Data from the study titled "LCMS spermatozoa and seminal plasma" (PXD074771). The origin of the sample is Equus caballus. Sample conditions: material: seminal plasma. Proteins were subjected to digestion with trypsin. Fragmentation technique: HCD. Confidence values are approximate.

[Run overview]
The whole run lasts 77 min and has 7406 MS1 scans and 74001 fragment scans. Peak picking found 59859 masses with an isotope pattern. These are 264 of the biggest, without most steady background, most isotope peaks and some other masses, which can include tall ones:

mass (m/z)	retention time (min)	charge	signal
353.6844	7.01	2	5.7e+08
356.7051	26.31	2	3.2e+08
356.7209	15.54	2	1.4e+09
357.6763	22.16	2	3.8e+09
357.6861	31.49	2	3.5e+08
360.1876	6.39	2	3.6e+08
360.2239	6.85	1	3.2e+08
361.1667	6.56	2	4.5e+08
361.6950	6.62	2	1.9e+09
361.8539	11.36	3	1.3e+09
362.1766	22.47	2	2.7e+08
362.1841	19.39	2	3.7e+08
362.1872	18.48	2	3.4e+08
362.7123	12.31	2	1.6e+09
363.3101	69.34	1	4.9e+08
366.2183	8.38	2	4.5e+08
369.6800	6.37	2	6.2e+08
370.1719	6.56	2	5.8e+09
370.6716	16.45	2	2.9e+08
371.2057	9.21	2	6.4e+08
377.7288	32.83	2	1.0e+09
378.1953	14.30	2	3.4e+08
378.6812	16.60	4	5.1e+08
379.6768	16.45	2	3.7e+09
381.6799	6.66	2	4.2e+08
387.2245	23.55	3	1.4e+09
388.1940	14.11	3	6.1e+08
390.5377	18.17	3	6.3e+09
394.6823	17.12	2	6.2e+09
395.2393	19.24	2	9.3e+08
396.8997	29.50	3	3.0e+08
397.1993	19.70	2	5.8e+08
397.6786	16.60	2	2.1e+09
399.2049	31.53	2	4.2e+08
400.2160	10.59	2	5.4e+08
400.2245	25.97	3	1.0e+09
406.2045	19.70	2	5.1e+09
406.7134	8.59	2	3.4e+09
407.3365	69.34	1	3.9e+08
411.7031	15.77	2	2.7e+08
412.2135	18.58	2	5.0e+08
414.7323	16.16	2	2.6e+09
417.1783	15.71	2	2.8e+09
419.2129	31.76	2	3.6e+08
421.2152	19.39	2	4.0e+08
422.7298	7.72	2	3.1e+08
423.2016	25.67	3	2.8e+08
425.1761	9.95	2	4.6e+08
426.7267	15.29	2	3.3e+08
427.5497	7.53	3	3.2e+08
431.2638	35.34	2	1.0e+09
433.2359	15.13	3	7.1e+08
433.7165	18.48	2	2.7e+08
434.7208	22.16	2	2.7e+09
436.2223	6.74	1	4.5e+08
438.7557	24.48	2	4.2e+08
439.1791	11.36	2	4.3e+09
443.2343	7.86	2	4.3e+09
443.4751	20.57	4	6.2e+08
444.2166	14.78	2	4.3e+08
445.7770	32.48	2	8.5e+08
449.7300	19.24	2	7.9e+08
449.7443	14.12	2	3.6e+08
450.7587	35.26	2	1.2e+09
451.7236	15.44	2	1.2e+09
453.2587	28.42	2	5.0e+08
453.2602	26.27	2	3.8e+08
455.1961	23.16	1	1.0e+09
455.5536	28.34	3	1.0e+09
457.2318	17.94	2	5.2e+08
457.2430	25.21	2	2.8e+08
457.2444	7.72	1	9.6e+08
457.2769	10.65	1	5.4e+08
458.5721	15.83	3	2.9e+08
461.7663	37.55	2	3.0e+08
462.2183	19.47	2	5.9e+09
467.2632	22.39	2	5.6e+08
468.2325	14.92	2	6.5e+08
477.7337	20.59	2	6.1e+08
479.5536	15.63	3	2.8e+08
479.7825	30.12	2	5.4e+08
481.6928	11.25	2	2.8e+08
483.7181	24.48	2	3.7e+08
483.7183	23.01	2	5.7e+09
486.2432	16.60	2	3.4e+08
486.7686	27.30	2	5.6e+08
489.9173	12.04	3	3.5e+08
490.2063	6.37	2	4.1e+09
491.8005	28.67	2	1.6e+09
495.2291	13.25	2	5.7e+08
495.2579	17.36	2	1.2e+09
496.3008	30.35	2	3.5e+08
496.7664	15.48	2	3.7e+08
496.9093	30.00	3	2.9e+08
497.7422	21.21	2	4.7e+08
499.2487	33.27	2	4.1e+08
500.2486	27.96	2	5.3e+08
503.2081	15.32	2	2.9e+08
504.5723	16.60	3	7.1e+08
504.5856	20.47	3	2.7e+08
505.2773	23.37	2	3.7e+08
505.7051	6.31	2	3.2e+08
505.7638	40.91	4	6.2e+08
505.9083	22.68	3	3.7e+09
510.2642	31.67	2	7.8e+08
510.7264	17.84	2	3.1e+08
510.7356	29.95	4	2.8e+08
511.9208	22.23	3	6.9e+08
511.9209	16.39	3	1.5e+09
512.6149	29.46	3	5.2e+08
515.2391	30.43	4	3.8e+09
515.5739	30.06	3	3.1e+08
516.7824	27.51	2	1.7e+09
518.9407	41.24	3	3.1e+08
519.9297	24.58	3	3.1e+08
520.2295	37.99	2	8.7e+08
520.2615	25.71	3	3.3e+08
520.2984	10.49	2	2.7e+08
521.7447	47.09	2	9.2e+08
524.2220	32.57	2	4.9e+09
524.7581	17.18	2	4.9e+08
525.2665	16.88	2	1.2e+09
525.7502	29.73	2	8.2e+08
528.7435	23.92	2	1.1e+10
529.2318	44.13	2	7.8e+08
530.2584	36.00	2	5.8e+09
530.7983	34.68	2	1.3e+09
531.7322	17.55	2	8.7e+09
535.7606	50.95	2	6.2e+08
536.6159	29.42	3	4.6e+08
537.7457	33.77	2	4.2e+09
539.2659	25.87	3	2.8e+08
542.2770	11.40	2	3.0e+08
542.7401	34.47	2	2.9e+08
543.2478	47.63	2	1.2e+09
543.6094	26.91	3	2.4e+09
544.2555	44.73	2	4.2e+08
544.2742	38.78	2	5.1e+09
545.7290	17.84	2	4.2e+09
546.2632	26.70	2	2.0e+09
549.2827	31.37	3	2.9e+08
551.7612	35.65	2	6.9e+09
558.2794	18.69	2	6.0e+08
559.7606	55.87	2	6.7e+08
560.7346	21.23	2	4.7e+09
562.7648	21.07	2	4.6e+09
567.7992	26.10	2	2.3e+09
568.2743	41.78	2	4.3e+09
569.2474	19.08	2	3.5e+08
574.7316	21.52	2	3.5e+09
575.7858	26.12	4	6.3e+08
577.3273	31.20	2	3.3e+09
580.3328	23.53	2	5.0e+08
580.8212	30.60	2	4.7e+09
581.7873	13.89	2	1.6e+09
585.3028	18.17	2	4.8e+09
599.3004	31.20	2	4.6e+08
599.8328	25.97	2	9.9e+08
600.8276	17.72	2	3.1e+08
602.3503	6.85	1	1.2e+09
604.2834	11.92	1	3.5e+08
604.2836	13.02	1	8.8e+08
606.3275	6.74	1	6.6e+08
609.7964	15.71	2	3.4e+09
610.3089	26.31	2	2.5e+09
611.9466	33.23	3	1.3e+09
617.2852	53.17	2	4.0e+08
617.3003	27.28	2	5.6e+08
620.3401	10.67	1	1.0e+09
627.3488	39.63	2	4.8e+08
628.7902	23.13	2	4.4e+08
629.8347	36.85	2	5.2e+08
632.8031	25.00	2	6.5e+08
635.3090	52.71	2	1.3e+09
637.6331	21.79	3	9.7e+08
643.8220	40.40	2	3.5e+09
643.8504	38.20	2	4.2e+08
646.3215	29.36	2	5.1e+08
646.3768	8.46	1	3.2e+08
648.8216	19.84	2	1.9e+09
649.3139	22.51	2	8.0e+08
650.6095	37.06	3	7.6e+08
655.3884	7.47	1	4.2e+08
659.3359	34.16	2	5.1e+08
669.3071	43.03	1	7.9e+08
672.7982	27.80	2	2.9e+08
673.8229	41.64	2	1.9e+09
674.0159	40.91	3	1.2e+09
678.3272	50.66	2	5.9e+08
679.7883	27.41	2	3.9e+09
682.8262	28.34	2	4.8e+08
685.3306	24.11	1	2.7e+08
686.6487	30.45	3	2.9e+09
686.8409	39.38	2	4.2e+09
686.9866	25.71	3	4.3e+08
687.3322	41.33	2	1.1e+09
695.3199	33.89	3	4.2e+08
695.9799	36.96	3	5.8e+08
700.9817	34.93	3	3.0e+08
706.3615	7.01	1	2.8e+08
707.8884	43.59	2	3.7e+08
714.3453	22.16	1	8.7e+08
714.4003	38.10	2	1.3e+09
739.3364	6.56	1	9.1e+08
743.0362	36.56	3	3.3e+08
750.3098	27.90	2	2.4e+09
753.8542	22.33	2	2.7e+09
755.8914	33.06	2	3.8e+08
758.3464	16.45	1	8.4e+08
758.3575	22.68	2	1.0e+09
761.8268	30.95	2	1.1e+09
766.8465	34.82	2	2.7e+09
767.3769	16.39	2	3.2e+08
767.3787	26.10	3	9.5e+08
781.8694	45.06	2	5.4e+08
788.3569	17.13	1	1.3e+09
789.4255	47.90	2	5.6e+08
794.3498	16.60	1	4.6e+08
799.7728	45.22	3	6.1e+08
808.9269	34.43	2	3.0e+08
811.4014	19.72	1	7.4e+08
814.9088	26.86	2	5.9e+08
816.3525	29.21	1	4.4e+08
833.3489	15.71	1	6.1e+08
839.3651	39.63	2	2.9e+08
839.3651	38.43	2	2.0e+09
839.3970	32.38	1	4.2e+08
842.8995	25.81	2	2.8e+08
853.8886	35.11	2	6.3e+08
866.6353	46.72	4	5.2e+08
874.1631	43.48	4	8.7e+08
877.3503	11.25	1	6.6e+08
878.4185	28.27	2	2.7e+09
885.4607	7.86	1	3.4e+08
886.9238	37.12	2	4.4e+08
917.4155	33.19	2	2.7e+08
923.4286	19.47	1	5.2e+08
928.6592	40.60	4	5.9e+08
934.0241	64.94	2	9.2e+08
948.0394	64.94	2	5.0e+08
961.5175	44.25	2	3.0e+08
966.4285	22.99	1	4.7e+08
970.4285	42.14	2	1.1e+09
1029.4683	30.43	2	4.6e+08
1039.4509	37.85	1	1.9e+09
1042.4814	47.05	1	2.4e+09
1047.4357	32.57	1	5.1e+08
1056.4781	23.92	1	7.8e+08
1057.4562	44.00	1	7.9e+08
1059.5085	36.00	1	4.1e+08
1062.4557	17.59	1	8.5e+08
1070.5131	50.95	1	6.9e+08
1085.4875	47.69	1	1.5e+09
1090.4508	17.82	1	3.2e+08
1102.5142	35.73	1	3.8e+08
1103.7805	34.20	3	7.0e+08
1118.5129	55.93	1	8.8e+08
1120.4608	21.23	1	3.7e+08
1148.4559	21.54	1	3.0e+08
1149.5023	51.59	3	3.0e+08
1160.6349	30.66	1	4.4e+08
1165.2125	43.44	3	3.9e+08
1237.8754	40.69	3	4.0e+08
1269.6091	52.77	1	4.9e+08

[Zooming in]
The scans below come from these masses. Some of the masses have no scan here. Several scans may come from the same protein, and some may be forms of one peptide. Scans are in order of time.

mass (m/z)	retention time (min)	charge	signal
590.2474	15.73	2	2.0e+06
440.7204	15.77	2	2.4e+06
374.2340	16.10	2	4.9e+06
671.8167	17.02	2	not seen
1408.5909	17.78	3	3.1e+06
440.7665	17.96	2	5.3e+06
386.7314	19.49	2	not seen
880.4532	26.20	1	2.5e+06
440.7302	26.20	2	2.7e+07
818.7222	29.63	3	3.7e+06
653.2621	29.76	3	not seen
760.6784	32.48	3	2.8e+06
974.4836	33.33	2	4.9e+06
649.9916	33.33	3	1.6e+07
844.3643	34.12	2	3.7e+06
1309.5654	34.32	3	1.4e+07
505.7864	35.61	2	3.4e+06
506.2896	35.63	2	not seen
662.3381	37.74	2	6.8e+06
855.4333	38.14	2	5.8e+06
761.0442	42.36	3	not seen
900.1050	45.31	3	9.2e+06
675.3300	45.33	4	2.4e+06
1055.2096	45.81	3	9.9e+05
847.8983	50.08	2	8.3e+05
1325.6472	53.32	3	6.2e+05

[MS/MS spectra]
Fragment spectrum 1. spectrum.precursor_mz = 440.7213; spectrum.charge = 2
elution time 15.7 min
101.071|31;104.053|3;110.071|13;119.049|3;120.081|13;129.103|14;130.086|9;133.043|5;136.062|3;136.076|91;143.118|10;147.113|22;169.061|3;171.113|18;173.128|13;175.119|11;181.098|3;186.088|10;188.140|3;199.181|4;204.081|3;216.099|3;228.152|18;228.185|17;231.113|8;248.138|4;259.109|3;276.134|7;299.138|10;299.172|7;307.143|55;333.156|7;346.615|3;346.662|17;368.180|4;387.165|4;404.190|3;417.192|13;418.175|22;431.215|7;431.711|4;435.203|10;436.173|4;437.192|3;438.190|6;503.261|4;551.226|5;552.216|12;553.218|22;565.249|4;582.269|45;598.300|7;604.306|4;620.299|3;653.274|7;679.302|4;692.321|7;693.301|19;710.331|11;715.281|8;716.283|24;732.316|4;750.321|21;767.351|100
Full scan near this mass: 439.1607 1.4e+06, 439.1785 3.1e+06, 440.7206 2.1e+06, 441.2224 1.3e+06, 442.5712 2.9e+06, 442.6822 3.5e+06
Fragment assignments:
y1 +K: 147.113
y2 +C(cam): 307.143
y3 +Q: 435.203
y4 +F: 582.269
y5 +Q: 710.331
y6 +G: 767.351
b2 +LG: 171.113
b3 +Q: 299.172
y1-H2O: 129.103
y1-NH3: 130.086
y3-H2O: 417.192
y3-NH3: 418.175
y4-NH3: 565.249
y5-NH3: 693.301
y6-NH3: 750.321
a2: 143.118
precursor-H2O^2+: 431.711
internal GQ: 186.088
internal QF-CO: 248.138
internal QF: 276.134
internal GQF: 333.156
internal QFQ: 404.190
imm Q: 101.071
imm F: 120.081
imm C(cam): 133.043
Match: LGQFQC(cam)K - 99%

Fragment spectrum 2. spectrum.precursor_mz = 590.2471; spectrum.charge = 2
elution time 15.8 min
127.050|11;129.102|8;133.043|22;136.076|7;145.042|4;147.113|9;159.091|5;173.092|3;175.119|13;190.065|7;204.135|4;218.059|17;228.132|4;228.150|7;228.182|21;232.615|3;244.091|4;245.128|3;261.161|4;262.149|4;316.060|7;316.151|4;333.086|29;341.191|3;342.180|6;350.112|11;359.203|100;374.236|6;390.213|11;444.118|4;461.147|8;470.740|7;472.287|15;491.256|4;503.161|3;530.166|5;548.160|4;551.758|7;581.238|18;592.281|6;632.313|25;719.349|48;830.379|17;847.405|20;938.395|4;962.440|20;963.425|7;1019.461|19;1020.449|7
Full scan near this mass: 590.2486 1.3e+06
Fragment assignments:
y1 +R: 175.119
y2 +S: 262.149
y3 +P: 359.203
y4 +I: 472.287
y5 +C(cam): 632.313
y6 +S: 719.349
y7 +Q: 847.405
y8 +D: 962.440
y9 +G: 1019.461
b2 +C(cam)G: 218.059
b3 +D: 333.086
b4 +Q: 461.147
y2-NH3: 245.128
y3-H2O: 341.191
y3-NH3: 342.180
y7-NH3: 830.379
b4-NH3: 444.118
b5-H2O: 530.166
a1: 133.043
a2: 190.065
precursor-H2O^2+: 581.238
internal DQ: 244.091
Match: C(cam)GDQSC(cam)IPSR - 99%

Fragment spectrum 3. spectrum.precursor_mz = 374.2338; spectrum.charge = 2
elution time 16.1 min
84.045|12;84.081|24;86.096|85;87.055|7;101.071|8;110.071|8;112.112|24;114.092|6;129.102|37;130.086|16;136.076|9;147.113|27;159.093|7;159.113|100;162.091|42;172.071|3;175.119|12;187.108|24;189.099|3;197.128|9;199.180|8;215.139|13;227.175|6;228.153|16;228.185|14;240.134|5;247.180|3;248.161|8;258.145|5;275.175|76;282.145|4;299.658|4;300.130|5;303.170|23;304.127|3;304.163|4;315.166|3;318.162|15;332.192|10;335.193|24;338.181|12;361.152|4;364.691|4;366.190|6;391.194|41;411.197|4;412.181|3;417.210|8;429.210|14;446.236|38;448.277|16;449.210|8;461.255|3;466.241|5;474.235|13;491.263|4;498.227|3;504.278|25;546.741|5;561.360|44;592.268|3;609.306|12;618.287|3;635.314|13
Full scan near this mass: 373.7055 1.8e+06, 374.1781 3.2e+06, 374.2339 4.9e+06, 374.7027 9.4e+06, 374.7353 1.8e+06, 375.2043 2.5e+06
Fragment assignments:
y1 +K: 147.113
y2 +T: 248.161
y3 +S: 335.193
y4 +I: 448.277
y5 +I: 561.360
b2 +SV: 187.108
y1-H2O: 129.102
y1-NH3: 130.086
a2: 159.113
imm K-NH3: 84.081
imm L/I: 86.096
Match: SVIISTK - 98%

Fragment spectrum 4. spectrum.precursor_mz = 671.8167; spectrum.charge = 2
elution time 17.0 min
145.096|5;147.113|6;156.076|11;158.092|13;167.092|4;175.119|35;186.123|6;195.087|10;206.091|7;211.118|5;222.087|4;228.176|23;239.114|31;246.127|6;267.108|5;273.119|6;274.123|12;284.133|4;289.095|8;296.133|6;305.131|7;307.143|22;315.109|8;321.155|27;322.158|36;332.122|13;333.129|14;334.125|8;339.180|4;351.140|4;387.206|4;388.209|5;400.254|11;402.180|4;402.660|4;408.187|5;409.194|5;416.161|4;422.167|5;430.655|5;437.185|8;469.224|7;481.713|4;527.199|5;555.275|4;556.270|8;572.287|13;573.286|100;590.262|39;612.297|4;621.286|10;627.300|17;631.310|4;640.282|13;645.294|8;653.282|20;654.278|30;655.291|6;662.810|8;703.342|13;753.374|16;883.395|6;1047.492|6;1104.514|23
Fragment assignments:
y1 +K: 147.113
y2 +C(cam): 307.143
y3 +D: 422.167
y5 +PA: 590.262
y6 +L: 703.342
y9 +C(cam)AI: 1047.492
y10 +G: 1104.514
y11^2+ +H: 621.286
b2 +TH: 239.114
b3 +G: 296.133
b5 +C(cam)A: 527.199
b6 +I: 640.282
b7 +L: 753.374
y11-H2O^2+: 612.297
a2: 211.118
precursor-H2O^2+: 662.810
internal GC(cam)A: 289.095
internal GC(cam)AI: 402.180
Match: THGC(cam)AILPADC(cam)K - 99%

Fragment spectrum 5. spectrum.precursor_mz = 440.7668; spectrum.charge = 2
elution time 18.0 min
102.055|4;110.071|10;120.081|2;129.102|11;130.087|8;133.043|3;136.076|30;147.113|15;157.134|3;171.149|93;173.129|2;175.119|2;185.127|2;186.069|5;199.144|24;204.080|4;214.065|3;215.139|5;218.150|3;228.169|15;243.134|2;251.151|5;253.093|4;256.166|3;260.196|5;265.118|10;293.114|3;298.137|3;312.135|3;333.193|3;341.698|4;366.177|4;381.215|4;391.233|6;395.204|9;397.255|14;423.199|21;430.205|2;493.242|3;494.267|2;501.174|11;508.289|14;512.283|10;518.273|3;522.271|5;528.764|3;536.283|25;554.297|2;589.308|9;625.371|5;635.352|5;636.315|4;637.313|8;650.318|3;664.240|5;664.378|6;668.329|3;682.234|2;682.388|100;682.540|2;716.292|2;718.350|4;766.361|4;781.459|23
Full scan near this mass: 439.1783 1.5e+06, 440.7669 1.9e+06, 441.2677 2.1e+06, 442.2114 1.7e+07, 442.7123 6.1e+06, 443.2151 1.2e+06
Fragment assignments:
y1 +K: 147.113
y2 +I: 260.196
y3 +H: 397.255
y4 +D: 512.283
y5 +I: 625.371
y6 +G: 682.388
y6^2+: 341.698
y7 +V: 781.459
y7^2+: 391.233
b2 +VV: 199.144
b3 +G: 256.166
y1-H2O: 129.102
y1-NH3: 130.087
y4-H2O: 494.267
y6-H2O: 664.378
a2: 171.149
a3: 228.169
internal HI: 251.151
internal DH: 253.093
internal IDH: 366.177
internal GIDH: 423.199
imm H: 110.071
Match: VVGIDHIK - 99%

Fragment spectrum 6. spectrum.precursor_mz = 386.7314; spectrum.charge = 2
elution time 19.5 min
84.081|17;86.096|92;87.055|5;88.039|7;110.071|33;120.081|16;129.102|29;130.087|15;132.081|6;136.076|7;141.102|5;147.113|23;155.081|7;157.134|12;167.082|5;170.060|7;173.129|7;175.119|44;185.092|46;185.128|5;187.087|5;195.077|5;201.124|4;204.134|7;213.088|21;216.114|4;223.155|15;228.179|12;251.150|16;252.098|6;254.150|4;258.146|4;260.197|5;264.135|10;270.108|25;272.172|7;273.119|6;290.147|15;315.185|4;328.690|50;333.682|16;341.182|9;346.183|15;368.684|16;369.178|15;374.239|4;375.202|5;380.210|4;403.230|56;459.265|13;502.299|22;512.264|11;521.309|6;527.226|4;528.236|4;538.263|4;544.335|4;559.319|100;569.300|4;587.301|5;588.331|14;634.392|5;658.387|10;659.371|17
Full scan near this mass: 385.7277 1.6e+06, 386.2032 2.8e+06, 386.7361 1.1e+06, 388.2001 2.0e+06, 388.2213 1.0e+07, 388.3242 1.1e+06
Fragment assignments:
y1 +K: 147.113
y2 +I: 260.197
y3 +N: 374.239
y5 +VD: 588.331
y6 +A: 659.371
b2 +LA: 185.128
y1-H2O: 129.102
y1-NH3: 130.087
a2: 157.134
imm K-NH3: 84.081
imm L/I: 86.096
imm N: 87.055
imm D: 88.039
Match: LAVDNIK - 70%; else LAELQAK - 25%
Likely interfering peptide: DPGVLDR [z=2] - y1 175.119, b2 213.088, b3 270.108, y2 290.147, b4 369.178, y3 403.230, y4 502.299, y5 559.319

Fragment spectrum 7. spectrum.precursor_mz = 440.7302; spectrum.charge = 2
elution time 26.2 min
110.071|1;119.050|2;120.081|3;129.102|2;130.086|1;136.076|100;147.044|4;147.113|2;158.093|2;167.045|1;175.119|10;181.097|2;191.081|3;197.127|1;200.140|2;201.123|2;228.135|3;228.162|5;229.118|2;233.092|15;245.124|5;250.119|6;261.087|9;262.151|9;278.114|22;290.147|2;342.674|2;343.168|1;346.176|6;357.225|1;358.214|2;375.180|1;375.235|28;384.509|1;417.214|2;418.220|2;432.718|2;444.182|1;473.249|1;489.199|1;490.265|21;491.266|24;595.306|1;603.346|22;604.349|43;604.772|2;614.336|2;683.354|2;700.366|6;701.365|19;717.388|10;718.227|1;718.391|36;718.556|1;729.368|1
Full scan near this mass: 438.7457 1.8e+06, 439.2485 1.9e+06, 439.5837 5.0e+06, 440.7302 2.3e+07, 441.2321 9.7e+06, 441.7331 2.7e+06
Fragment assignments:
y1 +R: 175.119
y2 +S: 262.151
y3 +I: 375.235
y4 +D: 490.265
y5 +L: 603.346
y6 +N: 717.388
b2 +YN: 278.114
y1-NH3: 158.093
y2-NH3: 245.124
y3-H2O: 357.225
y6-NH3: 700.366
b2-NH3: 261.087
b4-NH3: 489.199
a2: 250.119
internal NL-CO: 200.140
internal IS: 201.123
internal NL: 228.135
internal LD: 229.118
imm Y: 136.076
Match: YNLDISR - 99%

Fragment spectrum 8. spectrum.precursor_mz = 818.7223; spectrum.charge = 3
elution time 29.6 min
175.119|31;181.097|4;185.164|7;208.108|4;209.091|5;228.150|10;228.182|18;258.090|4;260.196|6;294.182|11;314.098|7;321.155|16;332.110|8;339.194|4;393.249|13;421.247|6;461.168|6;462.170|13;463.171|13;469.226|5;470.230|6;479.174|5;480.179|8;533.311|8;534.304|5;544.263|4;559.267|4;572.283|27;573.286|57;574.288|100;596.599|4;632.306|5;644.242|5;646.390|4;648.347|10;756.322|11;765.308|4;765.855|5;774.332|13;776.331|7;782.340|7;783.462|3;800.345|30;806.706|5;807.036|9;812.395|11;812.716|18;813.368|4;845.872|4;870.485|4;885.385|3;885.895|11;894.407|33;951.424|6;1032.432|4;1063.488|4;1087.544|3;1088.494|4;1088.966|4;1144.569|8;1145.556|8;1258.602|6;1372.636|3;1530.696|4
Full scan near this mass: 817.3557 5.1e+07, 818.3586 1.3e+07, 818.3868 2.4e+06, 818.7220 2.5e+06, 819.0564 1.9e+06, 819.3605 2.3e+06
Fragment assignments:
y2 +IK: 260.196
y4 +C(cam)L: 533.311
y5 +L: 646.390
y6 +H: 783.462
y7 +S: 870.485
y9 +GC(cam): 1087.544
y9^2+: 544.263
y10 +G: 1144.569
y11 +N: 1258.602
y12 +N: 1372.636
y14 +GT: 1530.696
y14^2+: 765.855
y15^2+ +C(cam): 845.872
y16^2+ +P: 894.407
y17^2+ +N: 951.424
y16-H2O^2+: 885.385
y16-NH3^2+: 885.895
b2-H2O: 208.108
b2-NH3: 209.091
b4-NH3: 421.247
b5-H2O: 534.304
b6-H2O: 648.347
b10-H2O: 1063.488
b19-NH3^2+: 1032.432
b20-H2O^2+: 1088.494
b20-NH3^2+: 1088.966
precursor-H2O^3+: 812.395
precursor-NH3^3+: 812.716
internal PC(cam)GTNN: 644.242
Match: QPIVNNPC(cam)GTNNGGC(cam)SHLC(cam)LIK as its M+1 isotope - 99%

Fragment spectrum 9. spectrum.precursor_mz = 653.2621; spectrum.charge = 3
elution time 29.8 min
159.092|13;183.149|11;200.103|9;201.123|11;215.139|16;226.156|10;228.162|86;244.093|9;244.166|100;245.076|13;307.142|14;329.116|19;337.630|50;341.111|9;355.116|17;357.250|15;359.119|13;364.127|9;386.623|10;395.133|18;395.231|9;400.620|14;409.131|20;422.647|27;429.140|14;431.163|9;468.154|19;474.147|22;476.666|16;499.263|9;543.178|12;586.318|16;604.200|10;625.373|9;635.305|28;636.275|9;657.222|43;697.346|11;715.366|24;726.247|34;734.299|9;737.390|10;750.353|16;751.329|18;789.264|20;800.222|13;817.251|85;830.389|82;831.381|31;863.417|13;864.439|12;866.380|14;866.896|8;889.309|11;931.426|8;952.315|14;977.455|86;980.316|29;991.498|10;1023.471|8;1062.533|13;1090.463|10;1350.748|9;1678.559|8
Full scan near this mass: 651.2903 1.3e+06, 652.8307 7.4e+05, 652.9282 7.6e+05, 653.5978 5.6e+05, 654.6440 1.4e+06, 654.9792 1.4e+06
Fragment assignments:
y2 +PK: 244.166
y3 +L: 357.250
y5 +ND: 586.318
y6 +E: 715.366
y7 +D: 830.389
y8 +F: 977.455
b3 +C(cam)MH: 429.140
b5 +GG: 543.178
b6 +N: 657.222
b6^2+: 329.116
b7 +C(cam): 817.251
b7^2+: 409.131
b8 +Y: 980.316
y2-H2O: 226.156
y6-H2O: 697.346
b4-H2O: 468.154
b7-NH3: 800.222
b7-NH3^2+: 400.620
a7: 789.264
a8: 952.315
internal EN: 244.093
internal DE: 245.076
internal DEN-H2O: 341.111
internal DEN: 359.119
internal DEND: 474.147
Match: C(cam)MHGGNC(cam)YFDENDLPK as its M+1 isotope - 99%

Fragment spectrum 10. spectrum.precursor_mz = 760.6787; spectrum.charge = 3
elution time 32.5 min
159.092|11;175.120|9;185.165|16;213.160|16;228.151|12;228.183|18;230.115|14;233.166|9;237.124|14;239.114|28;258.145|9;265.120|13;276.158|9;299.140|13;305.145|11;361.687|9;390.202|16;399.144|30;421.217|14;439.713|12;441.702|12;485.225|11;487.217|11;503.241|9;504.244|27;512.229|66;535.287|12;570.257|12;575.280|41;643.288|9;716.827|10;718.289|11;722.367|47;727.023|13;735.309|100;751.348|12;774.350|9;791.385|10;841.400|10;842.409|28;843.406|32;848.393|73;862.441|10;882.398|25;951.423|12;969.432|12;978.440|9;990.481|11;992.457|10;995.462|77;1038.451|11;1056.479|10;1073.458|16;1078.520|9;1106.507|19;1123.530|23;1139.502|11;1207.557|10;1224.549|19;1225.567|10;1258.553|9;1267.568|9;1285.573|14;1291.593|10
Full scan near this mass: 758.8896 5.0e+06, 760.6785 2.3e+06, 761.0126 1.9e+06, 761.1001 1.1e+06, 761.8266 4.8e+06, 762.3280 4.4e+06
Fragment assignments:
y2 +EK: 276.158
y3 +N: 390.202
y4 +N: 504.244
y5 +A: 575.280
y6 +C(cam): 735.309
y7 +L: 848.393
y8 +F: 995.462
y9 +Q: 1123.530
b2 +TH: 239.114
b3 +C(cam): 399.144
b4 +L: 512.229
b5^2+ +P: 305.145
b6 +L: 722.367
b6^2+: 361.687
b7 +C(cam): 882.398
b7^2+: 441.702
b8 +S: 969.432
b8^2+: 485.225
b11 +STQ: 1285.573
b11^2+: 643.288
b12^2+ +F: 716.827
y2-H2O: 258.145
y4-NH3: 487.217
y6-NH3: 718.289
y8-NH3: 978.440
y9-NH3: 1106.507
y10-NH3: 1207.557
b8-H2O: 951.423
b9-H2O: 1038.451
b10-H2O: 1139.502
b10-H2O^2+: 570.257
b11-H2O: 1267.568
internal TQ: 230.115
Match: THC(cam)LPLC(cam)SSTQFLC(cam)ANNEK - 99%

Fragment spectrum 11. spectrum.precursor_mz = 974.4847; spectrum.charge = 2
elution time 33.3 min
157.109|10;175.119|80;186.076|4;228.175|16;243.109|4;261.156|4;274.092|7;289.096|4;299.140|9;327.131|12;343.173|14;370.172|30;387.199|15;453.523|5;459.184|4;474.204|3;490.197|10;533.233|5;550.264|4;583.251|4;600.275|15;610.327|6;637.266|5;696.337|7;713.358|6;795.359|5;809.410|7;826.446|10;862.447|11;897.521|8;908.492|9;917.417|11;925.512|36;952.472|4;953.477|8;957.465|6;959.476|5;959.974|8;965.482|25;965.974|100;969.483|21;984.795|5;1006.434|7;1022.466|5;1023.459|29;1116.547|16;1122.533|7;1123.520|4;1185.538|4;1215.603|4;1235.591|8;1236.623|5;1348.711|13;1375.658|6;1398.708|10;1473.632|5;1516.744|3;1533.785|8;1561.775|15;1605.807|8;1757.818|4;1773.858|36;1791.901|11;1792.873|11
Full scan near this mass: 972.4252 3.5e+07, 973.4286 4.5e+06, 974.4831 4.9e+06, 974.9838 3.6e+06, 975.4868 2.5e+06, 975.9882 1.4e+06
Fragment assignments:
y1 +R: 175.119
y3 +PD: 387.199
y4 +Y: 550.264
y7 +SSA: 795.359
y9 +PM: 1023.459
y10 +V: 1122.533
y12 +LL: 1348.711
y14 +QE: 1605.807
b3 +RGE: 343.173
b5 +QE: 600.275
b6 +L: 713.358
b7 +L: 826.446
b8 +V: 925.512
b13: 1398.708
b14 +Y: 1561.775
b16 +PD: 1773.858
y1-H2O: 157.109
y3-NH3: 370.172
y4-NH3: 533.233
y9-NH3: 1006.434
b5-NH3: 583.251
b6-NH3: 696.337
b7-NH3: 809.410
b8-NH3: 908.492
a8: 897.521
a14: 1533.785
precursor-H2O^2+: 965.482
precursor-NH3^2+: 965.974
internal PMSSA: 474.204
internal PMSSAY: 637.266
Match: RGEQELLVPMSSAYPDR - 99%

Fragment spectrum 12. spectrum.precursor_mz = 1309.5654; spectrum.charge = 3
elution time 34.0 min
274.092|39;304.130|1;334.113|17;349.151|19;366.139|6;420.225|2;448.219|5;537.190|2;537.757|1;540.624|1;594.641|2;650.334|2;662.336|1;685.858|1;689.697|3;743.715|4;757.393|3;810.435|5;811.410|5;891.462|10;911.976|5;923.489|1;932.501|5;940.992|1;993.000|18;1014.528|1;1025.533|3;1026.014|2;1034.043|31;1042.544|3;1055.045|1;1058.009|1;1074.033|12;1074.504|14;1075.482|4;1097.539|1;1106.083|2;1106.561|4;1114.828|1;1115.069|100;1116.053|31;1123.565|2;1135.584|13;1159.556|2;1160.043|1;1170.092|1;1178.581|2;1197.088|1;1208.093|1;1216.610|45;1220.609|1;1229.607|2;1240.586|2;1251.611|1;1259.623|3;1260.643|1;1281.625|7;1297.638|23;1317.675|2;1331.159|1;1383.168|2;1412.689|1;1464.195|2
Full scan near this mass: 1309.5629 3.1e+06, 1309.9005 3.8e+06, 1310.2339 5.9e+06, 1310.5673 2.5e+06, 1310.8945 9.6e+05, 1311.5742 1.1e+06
Fragment assignments: no assignments
Match: no confident match

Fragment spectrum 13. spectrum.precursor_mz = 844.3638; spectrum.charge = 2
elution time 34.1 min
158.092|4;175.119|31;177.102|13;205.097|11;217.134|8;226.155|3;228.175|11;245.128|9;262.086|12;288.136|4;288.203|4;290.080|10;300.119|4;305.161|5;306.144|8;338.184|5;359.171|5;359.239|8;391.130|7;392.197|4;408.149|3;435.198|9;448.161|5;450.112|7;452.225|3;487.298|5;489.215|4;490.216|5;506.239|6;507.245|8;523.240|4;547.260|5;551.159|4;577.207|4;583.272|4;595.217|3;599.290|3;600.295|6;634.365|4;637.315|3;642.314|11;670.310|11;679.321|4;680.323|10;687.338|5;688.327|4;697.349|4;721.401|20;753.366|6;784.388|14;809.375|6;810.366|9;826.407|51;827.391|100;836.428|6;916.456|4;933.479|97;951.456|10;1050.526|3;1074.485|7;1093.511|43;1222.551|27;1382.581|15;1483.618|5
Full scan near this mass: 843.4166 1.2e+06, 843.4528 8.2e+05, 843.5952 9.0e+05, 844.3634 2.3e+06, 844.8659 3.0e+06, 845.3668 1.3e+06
Fragment assignments:
y1 +R: 175.119
y2 +L: 288.203
y3 +A: 359.239
y4 +Q: 487.298
y5 +F: 634.365
y6 +S: 721.401
y7 +D: 836.428
y8 +P: 933.479
y9 +C(cam): 1093.511
y9^2+: 547.260
y10 +E: 1222.551
y11 +C(cam): 1382.581
y12 +T: 1483.618
b2 +GF: 205.097
b3 +T: 306.144
b5 +C(cam)E: 595.217
y1-NH3: 158.092
y8-NH3: 916.456
b3-H2O: 288.136
b4-H2O: 448.161
b5-H2O: 577.207
a2: 177.102
internal TC(cam): 262.086
internal C(cam)E: 290.080
internal PDS: 300.119
internal TC(cam)E: 391.130
internal C(cam)EC(cam): 450.112
internal TC(cam)EC(cam): 551.159
Match: GFTC(cam)EC(cam)PDSFQALR - 99%

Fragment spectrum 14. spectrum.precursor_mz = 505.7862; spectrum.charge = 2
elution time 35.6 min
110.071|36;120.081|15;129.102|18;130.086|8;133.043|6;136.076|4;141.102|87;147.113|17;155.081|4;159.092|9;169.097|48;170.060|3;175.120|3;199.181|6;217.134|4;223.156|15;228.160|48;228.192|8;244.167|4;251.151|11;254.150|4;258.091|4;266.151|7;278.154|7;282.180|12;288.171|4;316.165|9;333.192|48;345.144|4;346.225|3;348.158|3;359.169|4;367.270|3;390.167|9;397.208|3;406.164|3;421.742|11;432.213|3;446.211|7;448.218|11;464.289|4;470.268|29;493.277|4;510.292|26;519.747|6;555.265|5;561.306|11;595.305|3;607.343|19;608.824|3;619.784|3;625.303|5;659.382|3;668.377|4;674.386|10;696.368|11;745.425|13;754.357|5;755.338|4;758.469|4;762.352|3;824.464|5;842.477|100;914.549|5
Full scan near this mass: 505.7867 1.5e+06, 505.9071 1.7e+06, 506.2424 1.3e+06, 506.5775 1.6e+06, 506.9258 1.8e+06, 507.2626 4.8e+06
Fragment assignments:
y1 +K: 147.113
y2 +W: 333.192
y3 +D: 448.218
y4 +L: 561.306
y5 +I: 674.386
y6 +A: 745.425
y7 +P: 842.477
y7^2+: 421.742
y8^2+ +P: 470.268
b2 +AP: 169.097
b3 +P: 266.151
y1-H2O: 129.102
y1-NH3: 130.086
y2-NH3: 316.165
y7-H2O: 824.464
a2: 141.102
internal PAI: 282.180
internal PAILD: 510.292
internal PPAILD: 607.343
internal PAILDW: 696.368
imm W: 159.092
Match: APPAILDWK - 99%

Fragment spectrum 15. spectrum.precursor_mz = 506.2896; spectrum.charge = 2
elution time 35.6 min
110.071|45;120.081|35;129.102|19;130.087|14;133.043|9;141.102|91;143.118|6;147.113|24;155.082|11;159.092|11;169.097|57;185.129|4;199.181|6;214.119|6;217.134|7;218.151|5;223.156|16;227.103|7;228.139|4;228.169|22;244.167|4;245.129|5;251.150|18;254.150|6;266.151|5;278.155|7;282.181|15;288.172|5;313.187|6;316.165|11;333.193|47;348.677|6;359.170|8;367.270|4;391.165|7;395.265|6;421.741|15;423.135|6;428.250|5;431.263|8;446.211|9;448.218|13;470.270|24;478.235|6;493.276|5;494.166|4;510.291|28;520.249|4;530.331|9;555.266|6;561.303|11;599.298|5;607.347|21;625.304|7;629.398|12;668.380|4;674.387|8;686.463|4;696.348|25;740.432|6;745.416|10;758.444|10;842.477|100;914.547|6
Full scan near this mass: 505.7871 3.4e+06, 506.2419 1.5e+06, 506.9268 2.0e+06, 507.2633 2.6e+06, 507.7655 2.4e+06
Fragment assignments:
y1 +K: 147.113
y2 +W: 333.193
y3 +D: 448.218
y4 +L: 561.303
y5 +I: 674.387
y6 +A: 745.416
y7 +P: 842.477
y7^2+: 421.741
y8^2+ +P: 470.270
b2 +AP: 169.097
b3 +P: 266.151
y1-H2O: 129.102
y1-NH3: 130.087
y2-NH3: 316.165
a2: 141.102
internal AI: 185.129
internal PAI: 282.181
internal PAIL: 395.265
internal PAILD: 510.291
internal PPAILD: 607.347
imm W: 159.092
Match: APPAILDWK as its M+1 isotope - 99%

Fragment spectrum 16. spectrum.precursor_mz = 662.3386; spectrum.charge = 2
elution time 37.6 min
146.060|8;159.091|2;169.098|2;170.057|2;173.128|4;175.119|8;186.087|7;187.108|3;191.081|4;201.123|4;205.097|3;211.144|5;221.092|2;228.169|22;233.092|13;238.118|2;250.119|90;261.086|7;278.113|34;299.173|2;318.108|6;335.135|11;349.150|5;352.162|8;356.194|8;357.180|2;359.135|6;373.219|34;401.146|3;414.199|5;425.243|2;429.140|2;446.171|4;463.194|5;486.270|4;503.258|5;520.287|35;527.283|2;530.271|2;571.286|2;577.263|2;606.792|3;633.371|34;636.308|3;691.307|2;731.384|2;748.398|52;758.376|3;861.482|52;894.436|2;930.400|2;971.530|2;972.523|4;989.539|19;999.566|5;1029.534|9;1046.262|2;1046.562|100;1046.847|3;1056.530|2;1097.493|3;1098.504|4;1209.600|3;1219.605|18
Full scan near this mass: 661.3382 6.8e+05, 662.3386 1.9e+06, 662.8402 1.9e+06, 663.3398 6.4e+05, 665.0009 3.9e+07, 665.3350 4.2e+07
Fragment assignments:
y1 +R: 175.119
y3 +PT: 373.219
y4 +F: 520.287
y5 +I: 633.371
y6 +D: 748.398
y7 +L: 861.482
y8 +Q: 989.539
y9 +G: 1046.562
b2 +NY: 278.113
b3 +G: 335.135
b4 +Q: 463.194
b6 +LD: 691.307
y3-NH3: 356.194
y4-NH3: 503.258
y8-H2O: 971.530
y8-NH3: 972.523
y8-H2O^2+: 486.270
y9-NH3: 1029.534
b2-NH3: 261.086
b3-NH3: 318.108
b4-NH3: 446.171
a2: 250.119
internal GQ: 186.087
internal YG: 221.092
internal GQL: 299.173
internal YGQ: 349.150
internal GQLD: 414.199
Match: NYGQLDIFPTR - 99%

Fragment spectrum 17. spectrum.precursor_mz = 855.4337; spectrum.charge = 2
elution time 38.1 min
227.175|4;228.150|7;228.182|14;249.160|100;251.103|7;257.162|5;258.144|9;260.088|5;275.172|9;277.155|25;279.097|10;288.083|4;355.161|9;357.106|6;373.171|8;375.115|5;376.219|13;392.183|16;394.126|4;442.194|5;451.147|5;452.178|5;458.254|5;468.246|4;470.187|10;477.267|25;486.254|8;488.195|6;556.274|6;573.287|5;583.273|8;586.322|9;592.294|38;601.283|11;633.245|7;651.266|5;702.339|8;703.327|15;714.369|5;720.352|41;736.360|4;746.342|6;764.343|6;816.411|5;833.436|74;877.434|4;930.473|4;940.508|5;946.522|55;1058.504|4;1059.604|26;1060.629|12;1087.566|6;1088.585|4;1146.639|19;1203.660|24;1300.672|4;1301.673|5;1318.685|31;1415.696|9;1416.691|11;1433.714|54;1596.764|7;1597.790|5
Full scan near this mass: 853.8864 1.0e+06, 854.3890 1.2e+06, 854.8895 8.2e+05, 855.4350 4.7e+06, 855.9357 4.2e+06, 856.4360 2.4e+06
Fragment assignments: no assignments
Match: unassigned

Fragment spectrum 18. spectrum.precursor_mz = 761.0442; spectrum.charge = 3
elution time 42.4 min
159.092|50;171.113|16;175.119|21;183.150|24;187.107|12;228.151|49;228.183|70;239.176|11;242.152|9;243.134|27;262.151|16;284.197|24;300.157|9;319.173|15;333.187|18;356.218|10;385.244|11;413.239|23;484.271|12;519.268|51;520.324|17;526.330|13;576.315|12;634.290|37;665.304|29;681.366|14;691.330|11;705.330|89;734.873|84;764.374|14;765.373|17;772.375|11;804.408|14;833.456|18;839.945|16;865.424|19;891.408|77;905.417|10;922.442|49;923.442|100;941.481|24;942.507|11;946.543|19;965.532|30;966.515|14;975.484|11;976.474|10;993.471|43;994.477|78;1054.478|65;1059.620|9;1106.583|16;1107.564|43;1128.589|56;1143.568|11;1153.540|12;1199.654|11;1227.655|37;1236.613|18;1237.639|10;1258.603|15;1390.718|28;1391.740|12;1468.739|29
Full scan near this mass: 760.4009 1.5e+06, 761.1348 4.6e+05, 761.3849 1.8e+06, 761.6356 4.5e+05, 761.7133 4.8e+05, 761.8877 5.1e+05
Fragment assignments:
y1 +R: 175.119
y2 +S: 262.151
y3 +A: 333.187
y4 +W: 519.268
y5 +D: 634.290
y6 +A: 705.330
y7 +W: 891.408
y8 +Y: 1054.478
y9 +V: 1153.540
b2 +GI: 171.113
b5 +VLH: 520.324
b9: 965.532
b10 +Y: 1128.589
b11 +V: 1227.655
b12 +Y: 1390.718
a11: 1199.654
imm W: 159.092
Match: GIVLHPQYGYVYWADWASR - 99%
Likely interfering peptide: VDC(cam)SGLGPHIMPVPIPLDTTHLDLSSNR [z=4] - y8 941.481, y10 1143.568, y11 1258.603, y13 1468.739

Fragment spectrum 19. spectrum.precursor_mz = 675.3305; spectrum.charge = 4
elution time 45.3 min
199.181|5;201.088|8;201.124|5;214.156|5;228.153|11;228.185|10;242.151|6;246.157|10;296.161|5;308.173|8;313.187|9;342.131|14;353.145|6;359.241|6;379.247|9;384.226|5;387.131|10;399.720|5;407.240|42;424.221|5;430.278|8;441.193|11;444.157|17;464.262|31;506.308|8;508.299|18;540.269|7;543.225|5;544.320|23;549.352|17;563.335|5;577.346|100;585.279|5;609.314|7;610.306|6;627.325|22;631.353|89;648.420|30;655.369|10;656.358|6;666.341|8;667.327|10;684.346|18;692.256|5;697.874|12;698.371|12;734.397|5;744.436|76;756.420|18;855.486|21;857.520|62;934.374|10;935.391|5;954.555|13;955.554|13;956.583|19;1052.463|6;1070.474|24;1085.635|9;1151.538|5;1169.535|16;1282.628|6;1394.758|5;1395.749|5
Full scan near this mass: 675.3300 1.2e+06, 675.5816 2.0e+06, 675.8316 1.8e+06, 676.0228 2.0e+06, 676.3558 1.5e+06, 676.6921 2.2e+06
Fragment assignments:
y4: 508.299
y5 +F: 655.369
y6 +T: 756.420
y7 +V: 855.486
y8 +V: 954.555
y12: 1394.758
y12^2+: 697.874
b6: 692.256
b8 +LE: 934.374
y12^2+ M+1: 698.371
y8 M+1: 955.554
y12 M+1: 1395.749
Match: EGDDQFLEVAEAPEDVVVTFPVHR - 90%
Likely interfering peptide: QLAAGWGPC(cam)EVLLSNALAR [z=3] - b2 242.151, y2 246.157, b3 313.187, y3 359.241, b4 384.226, y4 430.278, y5 544.320, b6 627.325, y6 631.353, b7 684.346, y7 744.436, y8 857.520, b10 1070.474, y10 1085.635, b12 1282.628

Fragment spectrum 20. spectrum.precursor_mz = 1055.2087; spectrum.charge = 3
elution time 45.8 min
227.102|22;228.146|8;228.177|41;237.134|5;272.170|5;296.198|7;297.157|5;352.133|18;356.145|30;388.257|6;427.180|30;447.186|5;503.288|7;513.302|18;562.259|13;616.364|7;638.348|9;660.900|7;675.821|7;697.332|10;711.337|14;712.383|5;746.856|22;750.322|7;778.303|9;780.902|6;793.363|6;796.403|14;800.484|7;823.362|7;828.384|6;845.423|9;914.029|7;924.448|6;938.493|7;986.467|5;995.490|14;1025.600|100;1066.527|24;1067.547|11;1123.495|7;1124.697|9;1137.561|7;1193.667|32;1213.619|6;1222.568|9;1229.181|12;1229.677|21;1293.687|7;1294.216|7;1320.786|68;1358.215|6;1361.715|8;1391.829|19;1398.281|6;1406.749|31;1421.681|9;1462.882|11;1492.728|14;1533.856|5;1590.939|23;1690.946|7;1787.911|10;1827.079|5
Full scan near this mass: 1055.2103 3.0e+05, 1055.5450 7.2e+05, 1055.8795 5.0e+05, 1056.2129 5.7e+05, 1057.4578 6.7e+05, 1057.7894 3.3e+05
Fragment assignments:
y3 +QLK: 388.257
y4 +D: 503.288
y5 +L: 616.364
y7 +AL: 800.484
y9 +PQ: 1025.600
y9^2+: 513.302
y12 +PVV: 1320.786
y12^2+: 660.900
y13 +A: 1391.829
y14 +A: 1462.882
y16 +GA: 1590.939
y18 +HV: 1827.079
y18^2+: 914.029
y23^2+: 1193.667
y24^2+ +A: 1229.181
y25^2+ +E: 1293.687
y26^2+ +E: 1358.215
y27^2+ +P: 1406.749
b3 +MGY: 352.133
b7: 778.303
internal PE: 227.102
internal HV: 237.134
internal PVV: 296.198
internal PQA: 297.157
internal PEE: 356.145
internal PEEA: 427.180
internal GYPE: 447.186
internal PQALLD: 638.348
internal PYDAIH: 697.332
y24^2+ M+1: 1229.677
Match: MGYPEEAPYDAIHVGAAAPVVPQALLDQLK - 99%

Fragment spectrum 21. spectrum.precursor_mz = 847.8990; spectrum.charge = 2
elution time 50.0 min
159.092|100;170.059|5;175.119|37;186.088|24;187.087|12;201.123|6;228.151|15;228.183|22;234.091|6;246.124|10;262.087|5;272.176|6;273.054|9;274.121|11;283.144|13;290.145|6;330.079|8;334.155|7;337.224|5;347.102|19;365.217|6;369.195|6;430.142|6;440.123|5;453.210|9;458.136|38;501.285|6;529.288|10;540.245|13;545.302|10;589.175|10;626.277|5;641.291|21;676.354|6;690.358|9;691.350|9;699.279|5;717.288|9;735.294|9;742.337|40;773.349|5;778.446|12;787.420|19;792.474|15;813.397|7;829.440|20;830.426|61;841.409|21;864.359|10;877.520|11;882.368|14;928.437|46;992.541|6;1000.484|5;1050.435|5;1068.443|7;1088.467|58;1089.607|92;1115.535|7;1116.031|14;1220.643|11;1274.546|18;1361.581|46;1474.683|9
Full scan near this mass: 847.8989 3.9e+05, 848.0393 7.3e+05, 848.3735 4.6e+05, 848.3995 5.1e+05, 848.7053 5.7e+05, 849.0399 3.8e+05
Fragment assignments:
y1 +R: 175.119
y6: 778.446
y7 +V: 877.520
y8 +D: 992.541
y9 +P: 1089.607
y9^2+: 545.302
y10 +M: 1220.643
b3 +C(cam)EG: 347.102
b4-NH3: 458.136
b5-NH3: 589.175
a2: 262.087
Match: C(cam)EGQMPDVTFELLR - 99%
Likely interfering peptide: C(cam)TTDGSLFWISWC(cam)SVTTSYDR [z=3] - y2 290.145, y3 453.210, y4 540.245, y5 641.291, b7 735.294, y6 742.337, y7 841.409, b8 882.368, y8 928.437, b9 1068.443, y9 1088.467, y10 1274.546, y11 1361.581

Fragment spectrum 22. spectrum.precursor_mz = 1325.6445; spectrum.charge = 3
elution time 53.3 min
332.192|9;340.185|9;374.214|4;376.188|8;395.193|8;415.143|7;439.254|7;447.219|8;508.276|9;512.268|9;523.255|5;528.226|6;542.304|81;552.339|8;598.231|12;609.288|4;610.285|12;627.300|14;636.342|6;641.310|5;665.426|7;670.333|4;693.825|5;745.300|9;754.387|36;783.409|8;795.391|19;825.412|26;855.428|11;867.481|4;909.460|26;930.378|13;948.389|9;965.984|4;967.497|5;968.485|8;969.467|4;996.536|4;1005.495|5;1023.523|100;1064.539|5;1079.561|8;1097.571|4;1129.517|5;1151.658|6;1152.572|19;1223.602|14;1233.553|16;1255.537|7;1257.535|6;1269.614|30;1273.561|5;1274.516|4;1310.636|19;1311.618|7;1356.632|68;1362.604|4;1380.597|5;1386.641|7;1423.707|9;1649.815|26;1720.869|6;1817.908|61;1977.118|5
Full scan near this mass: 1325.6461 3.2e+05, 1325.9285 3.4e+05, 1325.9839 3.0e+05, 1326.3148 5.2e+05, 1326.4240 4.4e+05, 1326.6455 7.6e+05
Fragment assignments:
y4: 374.214
y6 +PA: 542.304
y8 +PD: 754.387
y9 +T: 855.428
y11 +PA: 1023.523
y11^2+: 512.268
y12 +E: 1152.572
y13 +A: 1223.602
y14 +S: 1310.636
y15 +L: 1423.707
y17 +PE: 1649.815
y17^2+: 825.412
y18 +A: 1720.869
y19 +P: 1817.908
y19^2+: 909.460
y20^2+ +L: 965.984
b9: 948.389
b12 +PVE: 1273.561
b13 +L: 1386.641
b9-H2O: 930.378
b12-H2O: 1255.537
internal PEL: 340.185
internal PAPE: 395.193
internal PVEL: 439.254
internal PAPEL: 508.276
internal PVELL: 552.339
internal PELSAE: 627.300
internal PVELLL: 665.426
Match: AWSWSGDSAPVELLLSDETLPAPELSAEPATPDPAAGAR - 90%

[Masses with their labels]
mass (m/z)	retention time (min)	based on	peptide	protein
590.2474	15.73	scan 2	C(cam)GDQSC(cam)IPSR	LRP2
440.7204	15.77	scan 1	LGQFQC(cam)K	LRP2
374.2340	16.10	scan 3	SVIISTK	LRP2
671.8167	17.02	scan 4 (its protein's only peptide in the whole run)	THGC(cam)AILPADC(cam)K	Beta-defensin 33 (A0A9L0SY53) (rests on one peptide)
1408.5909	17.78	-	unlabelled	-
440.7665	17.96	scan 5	VVGIDHIK	PCMT1
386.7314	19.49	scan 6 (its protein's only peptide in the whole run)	LAVDNIK (uncertain)	Complement C2 (A0A3Q2IDE0), if the peptide is right (rests on one peptide)
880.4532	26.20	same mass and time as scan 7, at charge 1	YNLDISR	MUC1
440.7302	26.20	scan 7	YNLDISR	MUC1
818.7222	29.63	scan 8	QPIVNNPC(cam)GTNNGGC(cam)SHLC(cam)LIK as its M+1 isotope	LRP2
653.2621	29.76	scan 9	C(cam)MHGGNC(cam)YFDENDLPK as its M+1 isotope	LRP2
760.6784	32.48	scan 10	THC(cam)LPLC(cam)SSTQFLC(cam)ANNEK	LRP2
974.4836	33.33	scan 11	RGEQELLVPMSSAYPDR	A1BG
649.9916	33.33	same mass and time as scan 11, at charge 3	RGEQELLVPMSSAYPDR	A1BG
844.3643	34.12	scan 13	GFTC(cam)EC(cam)PDSFQALR	LRP2
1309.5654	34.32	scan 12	unlabelled	-
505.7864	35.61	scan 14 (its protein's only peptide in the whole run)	APPAILDWK	SLC13A2 (rests on one peptide)
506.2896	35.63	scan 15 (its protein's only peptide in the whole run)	APPAILDWK as its M+1 isotope	SLC13A2 (rests on one peptide)
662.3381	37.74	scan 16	NYGQLDIFPTR	MUC1
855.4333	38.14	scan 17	unlabelled	-
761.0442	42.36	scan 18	GIVLHPQYGYVYWADWASR	LRP2
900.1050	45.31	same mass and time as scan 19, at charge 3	EGDDQFLEVAEAPEDVVVTFPVHR	A1BG
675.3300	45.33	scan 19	EGDDQFLEVAEAPEDVVVTFPVHR	A1BG
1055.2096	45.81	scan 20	MGYPEEAPYDAIHVGAAAPVVPQALLDQLK	PCMT1
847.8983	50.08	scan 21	C(cam)EGQMPDVTFELLR	A1BG
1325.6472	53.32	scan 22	AWSWSGDSAPVELLLSDETLPAPELSAEPATPDPAAGAR	A1BG

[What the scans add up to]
- Scans 1, 2, 3, 8, 9, 10, 13 and 18: 8 peptides of Low-density lipoprotein receptor-related protein 2 (LRP2, F6ZGI6). These scans cover residues 3331-3349, 3363-3369, 3468-3489, 3494-3507, 3512-3530, 3561-3567, 3772-3781 and 4389-4404 of its 4662 residues.
- Scans 5 and 20: 2 peptides of Protein-L-isoaspartate(D-aspartate) O-methyltransferase (PCMT1, A0A3Q2I233). These scans cover residues 166-173 and 205-234 of its 341 residues.
- Scans 7 and 16: 2 peptides of Mucin-1 (MUC1, A0A9L0TKZ3). These scans cover residues 698-704 and 756-766 of its 819 residues.
- Scans 11, 19, 21 and 22: 4 peptides of Alpha-1-B glycoprotein (A1BG, F6VJR6). These scans cover residues 156-179, 248-264, 292-330 and 433-446 of its 506 residues.